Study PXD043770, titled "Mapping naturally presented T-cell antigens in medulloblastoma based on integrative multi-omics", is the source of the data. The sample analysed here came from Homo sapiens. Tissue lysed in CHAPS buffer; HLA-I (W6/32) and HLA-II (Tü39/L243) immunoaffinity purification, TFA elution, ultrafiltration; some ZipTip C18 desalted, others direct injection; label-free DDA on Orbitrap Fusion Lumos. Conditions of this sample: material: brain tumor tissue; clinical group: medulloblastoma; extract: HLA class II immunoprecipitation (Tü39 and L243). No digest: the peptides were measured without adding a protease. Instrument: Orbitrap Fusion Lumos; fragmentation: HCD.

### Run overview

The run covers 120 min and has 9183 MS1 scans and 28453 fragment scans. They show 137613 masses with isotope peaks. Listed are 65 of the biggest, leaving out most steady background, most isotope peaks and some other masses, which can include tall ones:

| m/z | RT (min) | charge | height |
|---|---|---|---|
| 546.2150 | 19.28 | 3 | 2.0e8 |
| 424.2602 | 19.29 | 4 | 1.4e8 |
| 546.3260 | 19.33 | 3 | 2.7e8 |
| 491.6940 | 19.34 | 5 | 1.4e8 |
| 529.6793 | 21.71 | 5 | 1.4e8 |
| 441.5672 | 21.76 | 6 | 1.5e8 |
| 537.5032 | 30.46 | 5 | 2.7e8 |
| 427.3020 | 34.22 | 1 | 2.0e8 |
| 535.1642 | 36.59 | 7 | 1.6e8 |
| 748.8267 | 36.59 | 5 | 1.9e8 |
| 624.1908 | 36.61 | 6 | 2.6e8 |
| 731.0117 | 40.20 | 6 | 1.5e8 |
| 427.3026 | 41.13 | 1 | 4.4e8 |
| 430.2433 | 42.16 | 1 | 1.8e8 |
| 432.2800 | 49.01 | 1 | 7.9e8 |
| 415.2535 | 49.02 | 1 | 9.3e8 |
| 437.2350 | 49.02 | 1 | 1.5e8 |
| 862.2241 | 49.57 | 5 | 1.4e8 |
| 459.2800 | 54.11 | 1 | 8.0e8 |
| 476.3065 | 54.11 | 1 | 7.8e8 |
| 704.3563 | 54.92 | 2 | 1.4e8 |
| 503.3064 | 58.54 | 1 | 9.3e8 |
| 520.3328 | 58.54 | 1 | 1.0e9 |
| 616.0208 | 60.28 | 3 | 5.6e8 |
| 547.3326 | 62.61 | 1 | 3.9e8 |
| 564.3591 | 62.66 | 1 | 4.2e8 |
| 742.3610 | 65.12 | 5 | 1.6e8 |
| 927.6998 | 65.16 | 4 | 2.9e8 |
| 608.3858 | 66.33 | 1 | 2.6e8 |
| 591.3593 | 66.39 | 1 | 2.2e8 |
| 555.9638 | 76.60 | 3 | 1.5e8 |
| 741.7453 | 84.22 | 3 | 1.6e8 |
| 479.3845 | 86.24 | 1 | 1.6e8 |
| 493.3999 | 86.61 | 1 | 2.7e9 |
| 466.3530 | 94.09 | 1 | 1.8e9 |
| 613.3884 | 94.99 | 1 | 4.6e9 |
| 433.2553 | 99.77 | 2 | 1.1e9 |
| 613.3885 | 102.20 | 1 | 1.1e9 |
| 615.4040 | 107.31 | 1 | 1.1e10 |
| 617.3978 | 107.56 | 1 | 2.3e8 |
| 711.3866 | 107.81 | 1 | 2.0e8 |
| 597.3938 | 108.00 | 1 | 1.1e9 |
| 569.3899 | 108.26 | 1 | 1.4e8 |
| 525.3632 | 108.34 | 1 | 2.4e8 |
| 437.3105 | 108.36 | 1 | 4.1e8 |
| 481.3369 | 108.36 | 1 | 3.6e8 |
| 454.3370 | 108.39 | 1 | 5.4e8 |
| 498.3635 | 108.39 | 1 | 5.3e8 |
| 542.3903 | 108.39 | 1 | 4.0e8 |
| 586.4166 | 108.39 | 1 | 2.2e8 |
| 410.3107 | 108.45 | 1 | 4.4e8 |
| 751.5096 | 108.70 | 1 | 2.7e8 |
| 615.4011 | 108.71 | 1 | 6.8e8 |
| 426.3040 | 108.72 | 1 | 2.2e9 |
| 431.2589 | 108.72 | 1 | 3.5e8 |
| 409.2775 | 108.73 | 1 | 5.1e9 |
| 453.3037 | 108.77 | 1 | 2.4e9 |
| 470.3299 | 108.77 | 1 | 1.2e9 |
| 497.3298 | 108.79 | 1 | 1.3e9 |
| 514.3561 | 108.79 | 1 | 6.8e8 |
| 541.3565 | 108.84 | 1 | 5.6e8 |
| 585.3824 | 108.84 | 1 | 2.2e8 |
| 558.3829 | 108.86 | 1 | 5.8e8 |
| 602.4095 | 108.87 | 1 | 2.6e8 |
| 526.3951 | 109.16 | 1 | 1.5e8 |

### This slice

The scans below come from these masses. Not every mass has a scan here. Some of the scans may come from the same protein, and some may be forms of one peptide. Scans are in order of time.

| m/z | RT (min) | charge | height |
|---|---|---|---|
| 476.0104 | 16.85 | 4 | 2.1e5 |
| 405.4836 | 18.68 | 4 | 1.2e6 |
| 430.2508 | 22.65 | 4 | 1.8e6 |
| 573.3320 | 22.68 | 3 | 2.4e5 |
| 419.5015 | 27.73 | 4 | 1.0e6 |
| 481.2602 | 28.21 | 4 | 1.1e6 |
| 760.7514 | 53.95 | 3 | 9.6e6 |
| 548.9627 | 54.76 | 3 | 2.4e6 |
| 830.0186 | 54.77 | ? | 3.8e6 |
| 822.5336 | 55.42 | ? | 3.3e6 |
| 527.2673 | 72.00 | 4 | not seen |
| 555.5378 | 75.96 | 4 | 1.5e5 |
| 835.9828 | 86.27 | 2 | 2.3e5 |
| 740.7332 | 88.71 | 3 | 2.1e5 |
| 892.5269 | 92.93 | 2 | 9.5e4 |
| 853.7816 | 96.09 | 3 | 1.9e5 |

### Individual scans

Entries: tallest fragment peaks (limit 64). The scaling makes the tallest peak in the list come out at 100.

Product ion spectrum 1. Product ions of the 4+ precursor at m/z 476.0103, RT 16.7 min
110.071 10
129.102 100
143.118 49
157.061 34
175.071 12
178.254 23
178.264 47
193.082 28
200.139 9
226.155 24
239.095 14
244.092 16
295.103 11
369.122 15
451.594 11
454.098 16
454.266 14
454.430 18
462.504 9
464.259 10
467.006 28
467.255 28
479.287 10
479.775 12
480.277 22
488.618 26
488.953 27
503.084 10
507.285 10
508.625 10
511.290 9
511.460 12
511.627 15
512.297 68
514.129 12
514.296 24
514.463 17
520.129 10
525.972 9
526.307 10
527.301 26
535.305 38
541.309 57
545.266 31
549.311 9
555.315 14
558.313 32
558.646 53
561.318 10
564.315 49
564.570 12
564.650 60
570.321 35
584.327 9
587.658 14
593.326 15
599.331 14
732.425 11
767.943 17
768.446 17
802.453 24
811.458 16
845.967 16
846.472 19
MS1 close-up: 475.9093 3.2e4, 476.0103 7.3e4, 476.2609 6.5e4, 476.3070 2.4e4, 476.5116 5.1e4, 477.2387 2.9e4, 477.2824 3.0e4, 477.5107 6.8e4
Sequence: REGTTPKPKRAAVAASSSS
Certainty: fairly high, 85%
Could also be: something unlisted (very low, 15%)
Fragment assignments:
110.071 10 n/a
129.102 100 n/a
143.118 49 n/a
157.061 34 n/a
175.071 12 y2-H2O
178.254 23 n/a
178.264 47 n/a
193.082 28 y2
200.139 9 n/a
226.155 24 n/a
239.095 14 n/a
244.092 16 n/a
295.103 11 n/a
369.122 15 n/a
451.594 11 n/a
454.098 16 n/a
454.266 14 n/a
454.430 18 n/a
462.504 9 n/a
464.259 10 n/a
467.006 28 n/a
467.255 28 n/a
479.287 10 n/a
479.775 12 n/a
480.277 22 n/a
488.618 26 b14+++
488.953 27 b14+++ iso1
503.084 10 n/a
507.285 10 n/a
508.625 10 n/a
511.290 9 n/a
511.460 12 n/a
511.627 15 n/a
512.297 68 b15+++
514.129 12 n/a
514.296 24 n/a
514.463 17 n/a
520.129 10 n/a
525.972 9 n/a
526.307 10 n/a
527.301 26 n/a
535.305 38 n/a
541.309 57 b16+++
545.266 31 b5
549.311 9 n/a
555.315 14 n/a
558.313 32 n/a
558.646 53 n/a
561.318 10 n/a
564.315 49 n/a
564.570 12 n/a
564.650 60 n/a
570.321 35 b17+++
584.327 9 n/a
587.658 14 n/a
593.326 15 n/a
599.331 14 b18+++
732.425 11 b14++
767.943 17 b15++
768.446 17 b15++ iso1
802.453 24 b16-H2O++
811.458 16 b16++
845.967 16 b17-H2O++
846.472 19 b17-H2O++ iso1

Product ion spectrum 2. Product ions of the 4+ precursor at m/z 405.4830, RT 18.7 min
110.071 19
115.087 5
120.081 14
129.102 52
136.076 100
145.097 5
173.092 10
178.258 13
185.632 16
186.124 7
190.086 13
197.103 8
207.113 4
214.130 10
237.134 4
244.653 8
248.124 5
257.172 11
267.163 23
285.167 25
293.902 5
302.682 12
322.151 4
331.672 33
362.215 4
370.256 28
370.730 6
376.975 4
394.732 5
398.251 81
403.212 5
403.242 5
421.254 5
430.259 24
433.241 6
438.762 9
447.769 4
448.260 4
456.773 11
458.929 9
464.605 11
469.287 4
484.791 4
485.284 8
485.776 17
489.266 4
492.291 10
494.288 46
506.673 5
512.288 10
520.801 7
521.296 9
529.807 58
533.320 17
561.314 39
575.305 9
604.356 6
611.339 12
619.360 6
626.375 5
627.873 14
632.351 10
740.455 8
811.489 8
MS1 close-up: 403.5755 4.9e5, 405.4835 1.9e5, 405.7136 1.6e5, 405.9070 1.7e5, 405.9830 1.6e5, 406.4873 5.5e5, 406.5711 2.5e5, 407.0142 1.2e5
Sequence: GRALYAQARAKGKTAG
Certainty: high, 99%
Fragment assignments:
110.071 19 n/a
115.087 5 n/a
120.081 14 n/a
129.102 52 n/a
136.076 100 Y immonium
145.097 5 int(TA-CO)
173.092 10 int(TA)
178.258 13 n/a
185.632 16 n/a
186.124 7 int(KG)
190.086 13 n/a
197.103 8 b2-NH3
207.113 4 n/a
214.130 10 b2
237.134 4 n/a
244.653 8 n/a
248.124 5 y3
257.172 11 a3
267.163 23 n/a
285.167 25 b3
293.902 5 n/a
302.682 12 n/a
322.151 4 n/a
331.672 33 n/a
362.215 4 n/a
370.256 28 a4
370.730 6 n/a
376.975 4 n/a
394.732 5 n/a
398.251 81 b4
403.212 5 n/a
403.242 5 n/a
421.254 5 y9-H2O++
430.259 24 y9++
433.241 6 y5
438.762 9 n/a
447.769 4 n/a
448.260 4 n/a
456.773 11 n/a
458.929 9 n/a
464.605 11 n/a
469.287 4 n/a
484.791 4 n/a
485.284 8 y10-H2O++
485.776 17 y10-NH3++
489.266 4 n/a
492.291 10 n/a
494.288 46 y10++
506.673 5 n/a
512.288 10 n/a
520.801 7 n/a
521.296 9 n/a
529.807 58 y11++
533.320 17 a5
561.314 39 b5
575.305 9 n/a
604.356 6 a6
611.339 12 y12++
619.360 6 n/a
626.375 5 n/a
627.873 14 n/a
632.351 10 b6
740.455 8 n/a
811.489 8 n/a

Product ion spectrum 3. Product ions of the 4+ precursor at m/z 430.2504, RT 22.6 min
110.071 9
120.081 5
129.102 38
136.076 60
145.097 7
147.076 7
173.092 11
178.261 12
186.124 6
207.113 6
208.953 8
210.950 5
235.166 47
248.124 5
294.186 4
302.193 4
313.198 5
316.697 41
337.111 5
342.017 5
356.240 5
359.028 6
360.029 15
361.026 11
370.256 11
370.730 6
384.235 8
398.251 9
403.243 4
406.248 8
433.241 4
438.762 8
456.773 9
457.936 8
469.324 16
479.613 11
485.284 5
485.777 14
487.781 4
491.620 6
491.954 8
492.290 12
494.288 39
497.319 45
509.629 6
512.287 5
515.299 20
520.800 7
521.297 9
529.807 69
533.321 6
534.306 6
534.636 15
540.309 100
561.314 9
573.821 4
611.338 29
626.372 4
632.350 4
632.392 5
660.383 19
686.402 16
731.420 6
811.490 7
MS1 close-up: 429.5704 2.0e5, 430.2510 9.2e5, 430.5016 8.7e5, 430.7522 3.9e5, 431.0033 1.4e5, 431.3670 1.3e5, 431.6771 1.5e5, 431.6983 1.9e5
Compared with scan 2, this peptide measures about 99.07 Da heavier. The peaks in common include that scan's y3, y5, y10++, y11++ and y12++. Moved by the same mass: that scan's b2 to 313.198 (b3 here), b3 to 384.235 (b4 here), b4 to 497.319 (b5 here), b5 to 660.383 (b6 here), b6 to 731.420 (b7 here).
Sequence: VGRALYAQARAKGKTAG
Certainty: high, 99%
Fragment assignments:
110.071 9 n/a
120.081 5 n/a
129.102 38 a2
136.076 60 Y immonium
145.097 7 int(TA-CO)
147.076 7 y2
173.092 11 int(TA)
178.261 12 n/a
186.124 6 int(KG)
207.113 6 n/a
208.953 8 n/a
210.950 5 n/a
235.166 47 n/a
248.124 5 y3
294.186 4 n/a
302.193 4 n/a
313.198 5 b3
316.697 41 n/a
337.111 5 n/a
342.017 5 n/a
356.240 5 a4
359.028 6 n/a
360.029 15 n/a
361.026 11 n/a
370.256 11 n/a
370.730 6 n/a
384.235 8 b4
398.251 9 int(GRAL)
403.243 4 n/a
406.248 8 n/a
433.241 4 y5
438.762 8 n/a
456.773 9 n/a
457.936 8 n/a
469.324 16 a5
479.613 11 n/a
485.284 5 y10-H2O++
485.777 14 y10-NH3++
487.781 4 n/a
491.620 6 n/a
491.954 8 n/a
492.290 12 n/a
494.288 39 y10++
497.319 45 b5
509.629 6 n/a
512.287 5 n/a
515.299 20 n/a
520.800 7 y11-H2O++
521.297 9 y15+++
529.807 69 y11++
533.321 6 n/a
534.306 6 n/a
534.636 15 n/a
540.309 100 y16+++
561.314 9 n/a
573.821 4 n/a
611.338 29 y12++
626.372 4 n/a
632.350 4 n/a
632.392 5 a6
660.383 19 b6
686.402 16 n/a
731.420 6 b7
811.490 7 n/a

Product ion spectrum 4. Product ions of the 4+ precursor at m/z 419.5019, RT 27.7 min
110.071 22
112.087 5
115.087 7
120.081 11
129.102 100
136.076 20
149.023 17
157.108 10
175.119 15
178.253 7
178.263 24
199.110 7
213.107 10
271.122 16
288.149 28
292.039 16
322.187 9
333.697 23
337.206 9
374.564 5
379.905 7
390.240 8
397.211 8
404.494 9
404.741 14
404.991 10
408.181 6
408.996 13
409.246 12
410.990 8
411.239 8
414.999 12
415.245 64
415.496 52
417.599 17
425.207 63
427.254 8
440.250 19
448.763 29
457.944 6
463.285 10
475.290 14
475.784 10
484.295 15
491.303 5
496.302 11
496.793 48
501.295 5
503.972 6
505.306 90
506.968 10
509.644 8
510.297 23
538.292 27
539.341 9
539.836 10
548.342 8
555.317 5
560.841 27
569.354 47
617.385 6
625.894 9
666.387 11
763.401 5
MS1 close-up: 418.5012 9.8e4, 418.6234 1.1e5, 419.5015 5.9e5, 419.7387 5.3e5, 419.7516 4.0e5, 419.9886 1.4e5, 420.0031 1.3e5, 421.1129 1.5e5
Sequence: MRHLKIVYRRFR
Certainty: high, 99%
Fragment assignments:
110.071 22 H immonium
112.087 5 R-NH3 immonium
115.087 7 n/a
120.081 11 F immonium
129.102 100 n/a
136.076 20 Y immonium
149.023 17 n/a
157.108 10 y1-H2O
175.119 15 y1
178.253 7 n/a
178.263 24 n/a
199.110 7 n/a
213.107 10 b3++
271.122 16 b2-NH3
288.149 28 b2
292.039 16 n/a
322.187 9 y2
333.697 23 b5++
337.206 9 y7+++
374.564 5 n/a
379.905 7 y8+++
390.240 8 b6++
397.211 8 a3
404.494 9 n/a
404.741 14 n/a
404.991 10 n/a
408.181 6 b3-NH3
408.996 13 n/a
409.246 12 n/a
410.990 8 n/a
411.239 8 n/a
414.999 12 precursor-H2O++++
415.245 64 precursor-NH3++++
415.496 52 precursor-NH3++++ iso1
417.599 17 y9+++
425.207 63 b3
427.254 8 n/a
440.250 19 y6-NH3++
448.763 29 y6++
457.944 6 n/a
463.285 10 y10+++
475.290 14 n/a
475.784 10 n/a
484.295 15 n/a
491.303 5 n/a
496.302 11 n/a
496.793 48 y7-NH3++
501.295 5 n/a
503.972 6 n/a
505.306 90 y7++
506.968 10 n/a
509.644 8 n/a
510.297 23 a4
538.292 27 b4
539.341 9 n/a
539.836 10 n/a
548.342 8 n/a
555.317 5 n/a
560.841 27 y8-NH3++
569.354 47 y8++
617.385 6 y9-NH3++
625.894 9 y9++
666.387 11 b5
763.401 5 n/a

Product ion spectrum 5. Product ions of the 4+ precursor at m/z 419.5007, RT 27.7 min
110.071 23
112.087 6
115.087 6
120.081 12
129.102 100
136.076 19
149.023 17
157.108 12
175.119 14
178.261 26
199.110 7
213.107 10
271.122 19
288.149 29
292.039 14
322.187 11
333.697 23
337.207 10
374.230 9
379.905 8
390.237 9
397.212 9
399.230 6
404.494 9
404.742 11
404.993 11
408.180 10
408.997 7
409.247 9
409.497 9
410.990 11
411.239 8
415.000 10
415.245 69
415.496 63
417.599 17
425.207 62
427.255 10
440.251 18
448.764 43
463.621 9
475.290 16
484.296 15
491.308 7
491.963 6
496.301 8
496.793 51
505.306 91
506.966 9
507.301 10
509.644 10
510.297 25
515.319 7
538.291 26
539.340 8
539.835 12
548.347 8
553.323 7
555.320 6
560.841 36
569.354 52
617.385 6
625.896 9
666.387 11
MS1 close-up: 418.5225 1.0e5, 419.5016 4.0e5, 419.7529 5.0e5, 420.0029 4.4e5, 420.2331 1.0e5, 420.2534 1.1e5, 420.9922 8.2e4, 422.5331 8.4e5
Same precursor as scan 4 and at about the same time. The peaks in common include scan 4's y2, y6++, y7++, y7+++, y8++, y8+++, y9++ and y9+++.
Sequence: MRHLKIVYRRFR
Certainty: high, 99%
Fragment assignments:
110.071 23 H immonium
112.087 6 R-NH3 immonium
115.087 6 n/a
120.081 12 F immonium
129.102 100 n/a
136.076 19 Y immonium
149.023 17 n/a
157.108 12 y1-H2O
175.119 14 y1
178.261 26 n/a
199.110 7 n/a
213.107 10 b3++
271.122 19 b2-NH3
288.149 29 b2
292.039 14 n/a
322.187 11 y2
333.697 23 b5++
337.207 10 y7+++
374.230 9 n/a
379.905 8 y8+++
390.237 9 b6++
397.212 9 a3
399.230 6 y5++
404.494 9 n/a
404.742 11 n/a
404.993 11 n/a
408.180 10 b3-NH3
408.997 7 n/a
409.247 9 n/a
409.497 9 n/a
410.990 11 n/a
411.239 8 n/a
415.000 10 precursor-H2O++++
415.245 69 precursor-NH3++++
415.496 63 precursor-NH3++++ iso1
417.599 17 y9+++
425.207 62 b3
427.255 10 n/a
440.251 18 y6-NH3++
448.764 43 y6++
463.621 9 n/a
475.290 16 n/a
484.296 15 n/a
491.308 7 n/a
491.963 6 n/a
496.301 8 n/a
496.793 51 y7-NH3++
505.306 91 y7++
506.966 9 n/a
507.301 10 n/a
509.644 10 n/a
510.297 25 a4
515.319 7 y11+++
538.291 26 b4
539.340 8 n/a
539.835 12 n/a
548.347 8 n/a
553.323 7 n/a
555.320 6 n/a
560.841 36 y8-NH3++
569.354 52 y8++
617.385 6 y9-NH3++
625.896 9 y9++
666.387 11 b5

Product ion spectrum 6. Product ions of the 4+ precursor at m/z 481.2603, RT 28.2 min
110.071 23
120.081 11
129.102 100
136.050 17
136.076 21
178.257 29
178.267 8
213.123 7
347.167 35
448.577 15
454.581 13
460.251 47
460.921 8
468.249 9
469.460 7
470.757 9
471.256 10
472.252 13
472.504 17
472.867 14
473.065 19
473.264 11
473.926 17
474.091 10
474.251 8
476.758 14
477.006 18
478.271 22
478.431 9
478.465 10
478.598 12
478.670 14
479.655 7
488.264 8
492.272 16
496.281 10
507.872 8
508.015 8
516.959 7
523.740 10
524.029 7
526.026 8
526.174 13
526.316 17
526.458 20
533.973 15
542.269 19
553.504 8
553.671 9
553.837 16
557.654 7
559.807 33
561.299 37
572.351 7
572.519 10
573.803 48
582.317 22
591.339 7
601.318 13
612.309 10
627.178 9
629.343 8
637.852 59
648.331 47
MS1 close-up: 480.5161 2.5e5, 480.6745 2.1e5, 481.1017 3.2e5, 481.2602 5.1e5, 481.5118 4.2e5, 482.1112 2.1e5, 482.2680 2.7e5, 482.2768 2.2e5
Sequence: QRQEIRTAYKSTIGRD
Certainty: fairly high, 90%
Fragment assignments:
110.071 23 n/a
120.081 11 n/a
129.102 100 n/a
136.050 17 n/a
136.076 21 Y immonium
178.257 29 n/a
178.267 8 n/a
213.123 7 n/a
347.167 35 y3
448.577 15 n/a
454.581 13 b11+++
460.251 47 y4
460.921 8 y12+++
468.249 9 n/a
469.460 7 n/a
470.757 9 n/a
471.256 10 n/a
472.252 13 n/a
472.504 17 n/a
472.867 14 n/a
473.065 19 n/a
473.264 11 n/a
473.926 17 n/a
474.091 10 n/a
474.251 8 n/a
476.758 14 precursor-H2O++++
477.006 18 precursor-NH3++++
478.271 22 n/a
478.431 9 n/a
478.465 10 n/a
478.598 12 n/a
478.670 14 n/a
479.655 7 n/a
488.264 8 b12+++
492.272 16 b8++
496.281 10 n/a
507.872 8 n/a
508.015 8 n/a
516.959 7 n/a
523.740 10 n/a
524.029 7 n/a
526.026 8 n/a
526.174 13 n/a
526.316 17 n/a
526.458 20 n/a
533.973 15 n/a
542.269 19 b4
553.504 8 n/a
553.671 9 n/a
553.837 16 n/a
557.654 7 n/a
559.807 33 n/a
561.299 37 y5
572.351 7 n/a
572.519 10 n/a
573.803 48 b9++
582.317 22 n/a
591.339 7 n/a
601.318 13 n/a
612.309 10 n/a
627.178 9 n/a
629.343 8 b10-NH3++
637.852 59 b10++
648.331 47 y6

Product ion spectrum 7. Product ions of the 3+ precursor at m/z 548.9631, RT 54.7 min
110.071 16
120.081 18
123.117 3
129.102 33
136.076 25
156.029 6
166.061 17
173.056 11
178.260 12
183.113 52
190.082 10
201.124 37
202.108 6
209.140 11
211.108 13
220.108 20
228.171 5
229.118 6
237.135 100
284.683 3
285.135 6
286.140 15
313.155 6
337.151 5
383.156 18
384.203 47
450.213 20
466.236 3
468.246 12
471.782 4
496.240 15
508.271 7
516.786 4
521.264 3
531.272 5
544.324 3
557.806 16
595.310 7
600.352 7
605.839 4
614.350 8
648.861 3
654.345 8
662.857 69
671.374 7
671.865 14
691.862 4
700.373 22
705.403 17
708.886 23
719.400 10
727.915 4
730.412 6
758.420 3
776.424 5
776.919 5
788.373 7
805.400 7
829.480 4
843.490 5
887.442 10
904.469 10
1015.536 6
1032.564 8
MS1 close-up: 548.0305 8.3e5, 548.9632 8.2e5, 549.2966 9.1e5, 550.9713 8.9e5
Sequence: EVGDIVKVTRMNING
Certainty: high, 99%
Fragment assignments:
110.071 16 n/a
120.081 18 n/a
123.117 3 n/a
129.102 33 n/a
136.076 25 n/a
156.029 6 n/a
166.061 17 n/a
173.056 11 y2-NH3
178.260 12 n/a
183.113 52 n/a
190.082 10 y2
201.124 37 a2
202.108 6 n/a
209.140 11 n/a
211.108 13 b2-H2O
220.108 20 n/a
228.171 5 int(VK)
229.118 6 b2
237.135 100 n/a
284.683 3 n/a
285.135 6 n/a
286.140 15 b3
313.155 6 n/a
337.151 5 n/a
383.156 18 b4-H2O
384.203 47 n/a
450.213 20 n/a
466.236 3 n/a
468.246 12 n/a
471.782 4 n/a
496.240 15 b5-H2O
508.271 7 y9-NH3++
516.786 4 y9++
521.264 3 n/a
531.272 5 n/a
544.324 3 n/a
557.806 16 y10-NH3++
595.310 7 b6-H2O
600.352 7 n/a
605.839 4 b11-H2O++
614.350 8 y11-NH3++
648.861 3 n/a
654.345 8 n/a
662.857 69 b12-H2O++
671.374 7 y12-H2O++
671.865 14 b12++
691.862 4 n/a
700.373 22 y13-NH3++
705.403 17 n/a
708.886 23 y13++
719.400 10 b13-H2O++
727.915 4 n/a
730.412 6 n/a
758.420 3 y14++
776.424 5 b14-H2O++
776.919 5 b14-NH3++
788.373 7 y7-NH3
805.400 7 y7
829.480 4 n/a
843.490 5 n/a
887.442 10 y8-NH3
904.469 10 y8
1015.536 6 y9-NH3
1032.564 8 y9

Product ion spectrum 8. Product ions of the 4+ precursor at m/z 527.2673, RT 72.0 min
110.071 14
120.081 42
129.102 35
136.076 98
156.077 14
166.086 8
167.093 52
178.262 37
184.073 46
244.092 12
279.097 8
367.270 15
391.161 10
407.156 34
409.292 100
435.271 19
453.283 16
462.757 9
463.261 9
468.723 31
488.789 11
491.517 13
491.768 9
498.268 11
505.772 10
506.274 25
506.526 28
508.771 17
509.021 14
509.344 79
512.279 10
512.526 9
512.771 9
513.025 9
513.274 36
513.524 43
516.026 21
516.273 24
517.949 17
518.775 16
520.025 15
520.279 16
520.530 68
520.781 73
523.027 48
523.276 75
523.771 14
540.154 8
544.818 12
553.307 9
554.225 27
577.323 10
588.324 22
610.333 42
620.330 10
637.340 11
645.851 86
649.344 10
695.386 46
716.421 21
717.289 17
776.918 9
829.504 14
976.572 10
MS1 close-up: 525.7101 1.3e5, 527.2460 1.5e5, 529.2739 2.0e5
Sequence: YDQFYVANEFLKYRLH
Certainty: high, 99%
Fragment assignments:
110.071 14 H immonium
120.081 42 F immonium
129.102 35 n/a
136.076 98 Y immonium
156.077 14 y1
166.086 8 n/a
167.093 52 n/a
178.262 37 n/a
184.073 46 n/a
244.092 12 n/a
279.097 8 b2
367.270 15 n/a
391.161 10 int(DQF)
407.156 34 b3
409.292 100 n/a
435.271 19 n/a
453.283 16 n/a
462.757 9 n/a
463.261 9 n/a
468.723 31 n/a
488.789 11 y7++
491.517 13 n/a
491.768 9 n/a
498.268 11 n/a
505.772 10 n/a
506.274 25 n/a
506.526 28 n/a
508.771 17 n/a
509.021 14 n/a
509.344 79 n/a
512.279 10 n/a
512.526 9 n/a
512.771 9 n/a
513.025 9 n/a
513.274 36 n/a
513.524 43 n/a
516.026 21 n/a
516.273 24 n/a
517.949 17 n/a
518.775 16 n/a
520.025 15 n/a
520.279 16 n/a
520.530 68 n/a
520.781 73 n/a
523.027 48 n/a
523.276 75 n/a
523.771 14 n/a
540.154 8 n/a
544.818 12 n/a
553.307 9 y8++
554.225 27 b4
577.323 10 n/a
588.324 22 y4
610.333 42 y9++
620.330 10 n/a
637.340 11 y10-NH3++
645.851 86 y10++
649.344 10 n/a
695.386 46 y11++
716.421 21 y5
717.289 17 b5
776.918 9 y12++
829.504 14 y6
976.572 10 y7

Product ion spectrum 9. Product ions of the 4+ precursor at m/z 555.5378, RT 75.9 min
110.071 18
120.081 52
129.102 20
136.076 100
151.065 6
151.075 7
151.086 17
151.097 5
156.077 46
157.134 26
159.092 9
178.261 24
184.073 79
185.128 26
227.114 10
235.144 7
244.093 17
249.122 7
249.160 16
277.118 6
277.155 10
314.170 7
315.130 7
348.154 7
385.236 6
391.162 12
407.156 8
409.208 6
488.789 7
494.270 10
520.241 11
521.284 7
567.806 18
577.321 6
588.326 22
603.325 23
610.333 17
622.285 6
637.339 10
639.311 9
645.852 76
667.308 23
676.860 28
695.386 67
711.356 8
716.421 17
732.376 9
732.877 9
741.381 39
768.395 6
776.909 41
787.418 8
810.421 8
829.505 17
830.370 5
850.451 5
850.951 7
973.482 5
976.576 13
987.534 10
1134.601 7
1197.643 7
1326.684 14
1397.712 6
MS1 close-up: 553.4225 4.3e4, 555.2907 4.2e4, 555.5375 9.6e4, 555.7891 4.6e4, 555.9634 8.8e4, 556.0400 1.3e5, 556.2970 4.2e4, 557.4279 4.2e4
Against scan 8, this peptide measures about 113.08 Da heavier. The peaks in common include scan 8's y4, y5, y6, y7, y7++, y9++, y10++ and y11++. Shifted by that mass: scan 8's b3 to 520.241 (b4 here), b4 to 667.308 (b5 here), b5 to 830.370 (b6 here).
Sequence: LYDQFYVANEFLKYRLH
Certainty: high, 99%
Fragment assignments:
110.071 18 H immonium
120.081 52 F immonium
129.102 20 n/a
136.076 100 Y immonium
151.065 6 n/a
151.075 7 n/a
151.086 17 n/a
151.097 5 n/a
156.077 46 y1
157.134 26 n/a
159.092 9 n/a
178.261 24 n/a
184.073 79 n/a
185.128 26 n/a
227.114 10 n/a
235.144 7 n/a
244.093 17 int(DQ)
249.122 7 int(EF-CO)
249.160 16 a2
277.118 6 int(EF)
277.155 10 b2
314.170 7 n/a
315.130 7 int(ANE)
348.154 7 n/a
385.236 6 n/a
391.162 12 int(DQF)
407.156 8 int(YDQ)
409.208 6 n/a
488.789 7 y7++
494.270 10 n/a
520.241 11 b4
521.284 7 n/a
567.806 18 n/a
577.321 6 n/a
588.326 22 y4
603.325 23 n/a
610.333 17 y9++
622.285 6 n/a
637.339 10 y10-NH3++
639.311 9 a5
645.852 76 y10++
667.308 23 b5
676.860 28 n/a
695.386 67 y11++
711.356 8 n/a
716.421 17 y5
732.376 9 n/a
732.877 9 n/a
741.381 39 n/a
768.395 6 n/a
776.909 41 n/a
787.418 8 n/a
810.421 8 n/a
829.505 17 y6
830.370 5 b6
850.451 5 y13++
850.951 7 y13++ iso1
973.482 5 n/a
976.576 13 y7
987.534 10 n/a
1134.601 7 n/a
1197.643 7 n/a
1326.684 14 n/a
1397.712 6 n/a
Apparently also in the isolation window: LAEFAFSLYRQLAH [z=3] - 185.128 is b2, 227.114 is y2, 314.170 is b3, 787.418 is y6, 987.534 is y8, 1134.601 is y9, 1326.684 is b11

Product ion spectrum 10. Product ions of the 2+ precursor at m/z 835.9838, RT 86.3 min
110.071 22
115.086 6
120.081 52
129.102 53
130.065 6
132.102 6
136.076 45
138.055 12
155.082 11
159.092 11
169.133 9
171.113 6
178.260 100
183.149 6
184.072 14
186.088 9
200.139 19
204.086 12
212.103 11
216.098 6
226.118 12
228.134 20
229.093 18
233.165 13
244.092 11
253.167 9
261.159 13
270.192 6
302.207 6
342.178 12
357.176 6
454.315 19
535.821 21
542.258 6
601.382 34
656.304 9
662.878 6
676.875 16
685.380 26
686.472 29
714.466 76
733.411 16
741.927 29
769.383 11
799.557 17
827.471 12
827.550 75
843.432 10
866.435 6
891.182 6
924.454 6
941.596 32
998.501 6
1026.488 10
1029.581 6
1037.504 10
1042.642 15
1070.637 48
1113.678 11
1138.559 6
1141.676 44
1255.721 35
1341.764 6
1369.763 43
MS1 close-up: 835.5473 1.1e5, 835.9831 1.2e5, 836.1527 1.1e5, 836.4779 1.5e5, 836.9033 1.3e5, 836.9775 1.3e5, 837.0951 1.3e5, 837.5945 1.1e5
Sequence: LRAIFILNEANNLGL
Certainty: high, 99%
Fragment assignments:
110.071 22 n/a
115.086 6 n/a
120.081 52 F immonium
129.102 53 n/a
130.065 6 n/a
132.102 6 y1
136.076 45 n/a
138.055 12 n/a
155.082 11 n/a
159.092 11 n/a
169.133 9 n/a
171.113 6 y2-H2O
178.260 100 n/a
183.149 6 n/a
184.072 14 n/a
186.088 9 int(AN)
200.139 19 int(LN-CO)
204.086 12 n/a
212.103 11 n/a
216.098 6 int(NE-CO)
226.118 12 n/a
228.134 20 int(LN)
229.093 18 int(NN)
233.165 13 int(IF-CO)
244.092 11 int(NE)
253.167 9 b2-NH3
261.159 13 int(IF)
270.192 6 b2
302.207 6 y3
342.178 12 int(NNL)
357.176 6 int(LNE)
454.315 19 b4
535.821 21 b9++
542.258 6 n/a
601.382 34 b5
656.304 9 n/a
662.878 6 n/a
676.875 16 b12-NH3++
685.380 26 b12++
686.472 29 a6
714.466 76 b6
733.411 16 b13-NH3++
741.927 29 b13++
769.383 11 n/a
799.557 17 a7
827.471 12 precursor-NH3++
827.550 75 b7
843.432 10 n/a
866.435 6 n/a
891.182 6 n/a
924.454 6 n/a
941.596 32 b8
998.501 6 n/a
1026.488 10 n/a
1029.581 6 n/a
1037.504 10 n/a
1042.642 15 a9
1070.637 48 b9
1113.678 11 a10
1138.559 6 n/a
1141.676 44 b10
1255.721 35 b11
1341.764 6 a12
1369.763 43 b12

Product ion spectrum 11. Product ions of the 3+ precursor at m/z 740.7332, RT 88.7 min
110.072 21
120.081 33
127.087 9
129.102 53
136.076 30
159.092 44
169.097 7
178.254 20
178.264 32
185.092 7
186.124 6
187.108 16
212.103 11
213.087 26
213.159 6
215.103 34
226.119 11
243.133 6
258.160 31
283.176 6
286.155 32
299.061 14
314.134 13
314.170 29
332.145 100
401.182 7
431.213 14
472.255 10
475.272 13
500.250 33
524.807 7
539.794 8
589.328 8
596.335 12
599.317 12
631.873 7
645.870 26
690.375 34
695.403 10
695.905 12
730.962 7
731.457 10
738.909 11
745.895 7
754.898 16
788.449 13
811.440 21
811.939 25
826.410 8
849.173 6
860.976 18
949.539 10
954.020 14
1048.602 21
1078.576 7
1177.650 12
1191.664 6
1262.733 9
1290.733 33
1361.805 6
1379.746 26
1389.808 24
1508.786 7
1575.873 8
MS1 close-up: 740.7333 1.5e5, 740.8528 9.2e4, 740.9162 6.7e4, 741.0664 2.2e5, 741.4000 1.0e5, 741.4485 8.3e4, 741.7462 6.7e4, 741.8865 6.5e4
Sequence: VDVWVIEPQGLRFLHVPDT
Certainty: fairly high, 90%
Fragment assignments:
110.072 21 H immonium
120.081 33 F immonium
127.087 9 n/a
129.102 53 n/a
136.076 30 n/a
159.092 44 W immonium
169.097 7 n/a
178.254 20 n/a
178.264 32 n/a
185.092 7 int(PD-CO)
186.124 6 n/a
187.108 16 a2
212.103 11 n/a
213.087 26 int(PD)
213.159 6 int(VI)
215.103 34 b2
226.119 11 int(PQ)
243.133 6 int(IE)
258.160 31 int(VW-CO)
283.176 6 n/a
286.155 32 int(VW)
299.061 14 n/a
314.134 13 y3-H2O
314.170 29 b3
332.145 100 y3
401.182 7 int(DVW)
431.213 14 y4
472.255 10 a4
475.272 13 n/a
500.250 33 b4
524.807 7 n/a
539.794 8 n/a
589.328 8 n/a
596.335 12 n/a
599.317 12 b5
631.873 7 n/a
645.870 26 n/a
690.375 34 y12++
695.403 10 n/a
695.905 12 n/a
730.962 7 n/a
731.457 10 n/a
738.909 11 n/a
745.895 7 y13-H2O++
754.898 16 y13++
788.449 13 n/a
811.440 21 y14++
811.939 25 y14++ iso1
826.410 8 n/a
849.173 6 n/a
860.976 18 y15++
949.539 10 n/a
954.020 14 y16++
1048.602 21 n/a
1078.576 7 n/a
1177.650 12 n/a
1191.664 6 n/a
1262.733 9 n/a
1290.733 33 n/a
1361.805 6 n/a
1379.746 26 y12
1389.808 24 n/a
1508.786 7 y13
1575.873 8 n/a

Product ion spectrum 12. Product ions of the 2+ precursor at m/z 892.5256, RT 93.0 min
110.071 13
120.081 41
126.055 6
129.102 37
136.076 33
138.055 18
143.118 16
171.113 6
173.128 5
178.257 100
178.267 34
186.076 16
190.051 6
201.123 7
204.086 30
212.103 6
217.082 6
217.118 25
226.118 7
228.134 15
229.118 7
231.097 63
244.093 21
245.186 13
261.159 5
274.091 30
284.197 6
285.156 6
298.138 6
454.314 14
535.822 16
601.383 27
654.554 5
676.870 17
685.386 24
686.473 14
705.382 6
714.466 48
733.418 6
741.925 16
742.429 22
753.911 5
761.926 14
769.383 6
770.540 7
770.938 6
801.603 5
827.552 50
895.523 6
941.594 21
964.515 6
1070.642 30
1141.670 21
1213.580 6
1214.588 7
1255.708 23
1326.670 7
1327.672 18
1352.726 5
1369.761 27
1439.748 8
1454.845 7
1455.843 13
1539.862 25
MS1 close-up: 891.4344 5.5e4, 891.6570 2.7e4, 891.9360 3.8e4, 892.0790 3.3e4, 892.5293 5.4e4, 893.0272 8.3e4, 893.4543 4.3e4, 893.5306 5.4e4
Against scan 10, the neutral mass is about 113.08 Da heavier. Recurring here: that scan's b8, b9, b9++, b10, b11, b12, b12++ and b13++. Moved by the same mass: scan 10's y1 to 245.186 (y2 here).
Sequence: LRAIFILNEANNLGLL
Certainty: high, 99%
Fragment assignments:
110.071 13 n/a
120.081 41 F immonium
126.055 6 n/a
129.102 37 n/a
136.076 33 n/a
138.055 18 n/a
143.118 16 n/a
171.113 6 n/a
173.128 5 n/a
178.257 100 n/a
178.267 34 n/a
186.076 16 n/a
190.051 6 n/a
201.123 7 n/a
204.086 30 n/a
212.103 6 n/a
217.082 6 n/a
217.118 25 n/a
226.118 7 n/a
228.134 15 n/a
229.118 7 n/a
231.097 63 n/a
244.093 21 n/a
245.186 13 y2
261.159 5 n/a
274.091 30 n/a
284.197 6 y3-H2O
285.156 6 int(NLG)
298.138 6 n/a
454.314 14 b4
535.822 16 b9++
601.383 27 b5
654.554 5 n/a
676.870 17 b12-NH3++
685.386 24 b12++
686.473 14 a6
705.382 6 n/a
714.466 48 b6
733.418 6 b13-NH3++
741.925 16 b13++
742.429 22 b13++ iso1
753.911 5 n/a
761.926 14 b14-NH3++
769.383 6 n/a
770.540 7 n/a
770.938 6 n/a
801.603 5 n/a
827.552 50 b7
895.523 6 n/a
941.594 21 b8
964.515 6 n/a
1070.642 30 b9
1141.670 21 b10
1213.580 6 n/a
1214.588 7 n/a
1255.708 23 b11
1326.670 7 n/a
1327.672 18 n/a
1352.726 5 b12-NH3
1369.761 27 b12
1439.748 8 n/a
1454.845 7 n/a
1455.843 13 n/a
1539.862 25 b14

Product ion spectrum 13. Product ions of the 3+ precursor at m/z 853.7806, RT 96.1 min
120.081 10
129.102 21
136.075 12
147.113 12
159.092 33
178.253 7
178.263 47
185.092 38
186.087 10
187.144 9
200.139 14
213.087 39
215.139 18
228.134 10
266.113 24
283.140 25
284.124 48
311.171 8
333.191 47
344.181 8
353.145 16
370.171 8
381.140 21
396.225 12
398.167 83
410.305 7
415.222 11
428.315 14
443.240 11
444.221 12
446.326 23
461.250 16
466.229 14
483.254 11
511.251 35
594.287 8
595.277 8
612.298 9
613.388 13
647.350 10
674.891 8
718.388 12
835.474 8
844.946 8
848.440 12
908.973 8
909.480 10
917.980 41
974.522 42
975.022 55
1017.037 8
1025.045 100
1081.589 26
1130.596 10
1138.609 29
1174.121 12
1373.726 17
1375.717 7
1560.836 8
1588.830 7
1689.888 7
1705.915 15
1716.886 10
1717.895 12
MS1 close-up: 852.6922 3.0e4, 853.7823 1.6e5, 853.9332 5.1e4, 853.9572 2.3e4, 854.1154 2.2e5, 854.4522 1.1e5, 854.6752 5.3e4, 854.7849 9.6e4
Sequence: DPANITLEPMEIRTFLASVQWK
Certainty: high, 99%
Fragment assignments:
120.081 10 F immonium
129.102 21 y1-H2O
136.075 12 n/a
147.113 12 y1
159.092 33 W immonium
178.253 7 n/a
178.263 47 n/a
185.092 38 a2
186.087 10 int(AN)
187.144 9 int(IT-CO)
200.139 14 int(NI-CO)
213.087 39 b2
215.139 18 int(IT)
228.134 10 int(NI)
266.113 24 b3-H2O
283.140 25 int(PAN)
284.124 48 b3
311.171 8 n/a
333.191 47 y2
344.181 8 int(TLE)
353.145 16 n/a
370.171 8 a4
381.140 21 b4-NH3
396.225 12 int(PANI)
398.167 83 b4
410.305 7 n/a
415.222 11 n/a
428.315 14 n/a
443.240 11 y3-H2O
444.221 12 y3-NH3
446.326 23 n/a
461.250 16 y3
466.229 14 n/a
483.254 11 a5
511.251 35 b5
594.287 8 b6-H2O
595.277 8 b6-NH3
612.298 9 b6
613.388 13 n/a
647.350 10 y5
674.891 8 y11++
718.388 12 y6
835.474 8 n/a
844.946 8 y14-NH3++
848.440 12 n/a
908.973 8 y15-H2O++
909.480 10 y15-H2O++ iso1
917.980 41 y15++
974.522 42 y16++
975.022 55 y16++ iso1
1017.037 8 n/a
1025.045 100 y17++
1081.589 26 y18++
1130.596 10 n/a
1138.609 29 y19++
1174.121 12 y20++
1373.726 17 n/a
1375.717 7 n/a
1560.836 8 n/a
1588.830 7 n/a
1689.888 7 n/a
1705.915 15 y14
1716.886 10 n/a
1717.895 12 n/a

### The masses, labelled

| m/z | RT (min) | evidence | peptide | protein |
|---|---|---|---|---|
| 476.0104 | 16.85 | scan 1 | REGTTPKPKRAAVAASSSS | RPL37 |
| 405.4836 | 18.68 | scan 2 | GRALYAQARAKGKTAG | ITIH2 |
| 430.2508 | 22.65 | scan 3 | VGRALYAQARAKGKTAG | ITIH2 |
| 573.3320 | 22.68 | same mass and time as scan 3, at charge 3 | VGRALYAQARAKGKTAG | ITIH2 |
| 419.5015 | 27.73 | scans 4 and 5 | MRHLKIVYRRFR | RPL37 |
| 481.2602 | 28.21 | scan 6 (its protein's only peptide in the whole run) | QRQEIRTAYKSTIGRD | ANXA4 (rests on one peptide) |
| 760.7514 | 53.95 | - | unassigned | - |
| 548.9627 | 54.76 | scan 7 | EVGDIVKVTRMNING | CRKL |
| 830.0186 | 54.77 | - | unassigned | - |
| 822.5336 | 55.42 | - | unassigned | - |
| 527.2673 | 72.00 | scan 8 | YDQFYVANEFLKYRLH | FGL2 |
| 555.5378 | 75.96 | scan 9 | LYDQFYVANEFLKYRLH | FGL2 |
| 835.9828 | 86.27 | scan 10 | LRAIFILNEANNLGL | ITIH2 |
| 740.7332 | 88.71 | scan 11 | VDVWVIEPQGLRFLHVPDT | ITIH2 |
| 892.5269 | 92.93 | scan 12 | LRAIFILNEANNLGLL | ITIH2 |
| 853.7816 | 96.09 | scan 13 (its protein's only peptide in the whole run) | DPANITLEPMEIRTFLASVQWK | MAN2B1 (rests on one peptide) |

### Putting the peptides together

- Scans 1, 4 and 5: 2 peptides of Large ribosomal subunit protein eL37 (RPL37, P61927). These scans cover residues 64-75 and 79-97 of its 97 residues.
- Scans 2, 3, 10, 11 and 12: 5 peptides of Inter-alpha-trypsin inhibitor heavy chain H2 (ITIH2, P19823). These scans cover residues 137-153, 211-229 and 393-408 of its 946 residues.
- Scans 8 and 9: 2 peptides of Fibroleukin (FGL2, Q14314). These scans cover residues 315-331 of its 439 residues.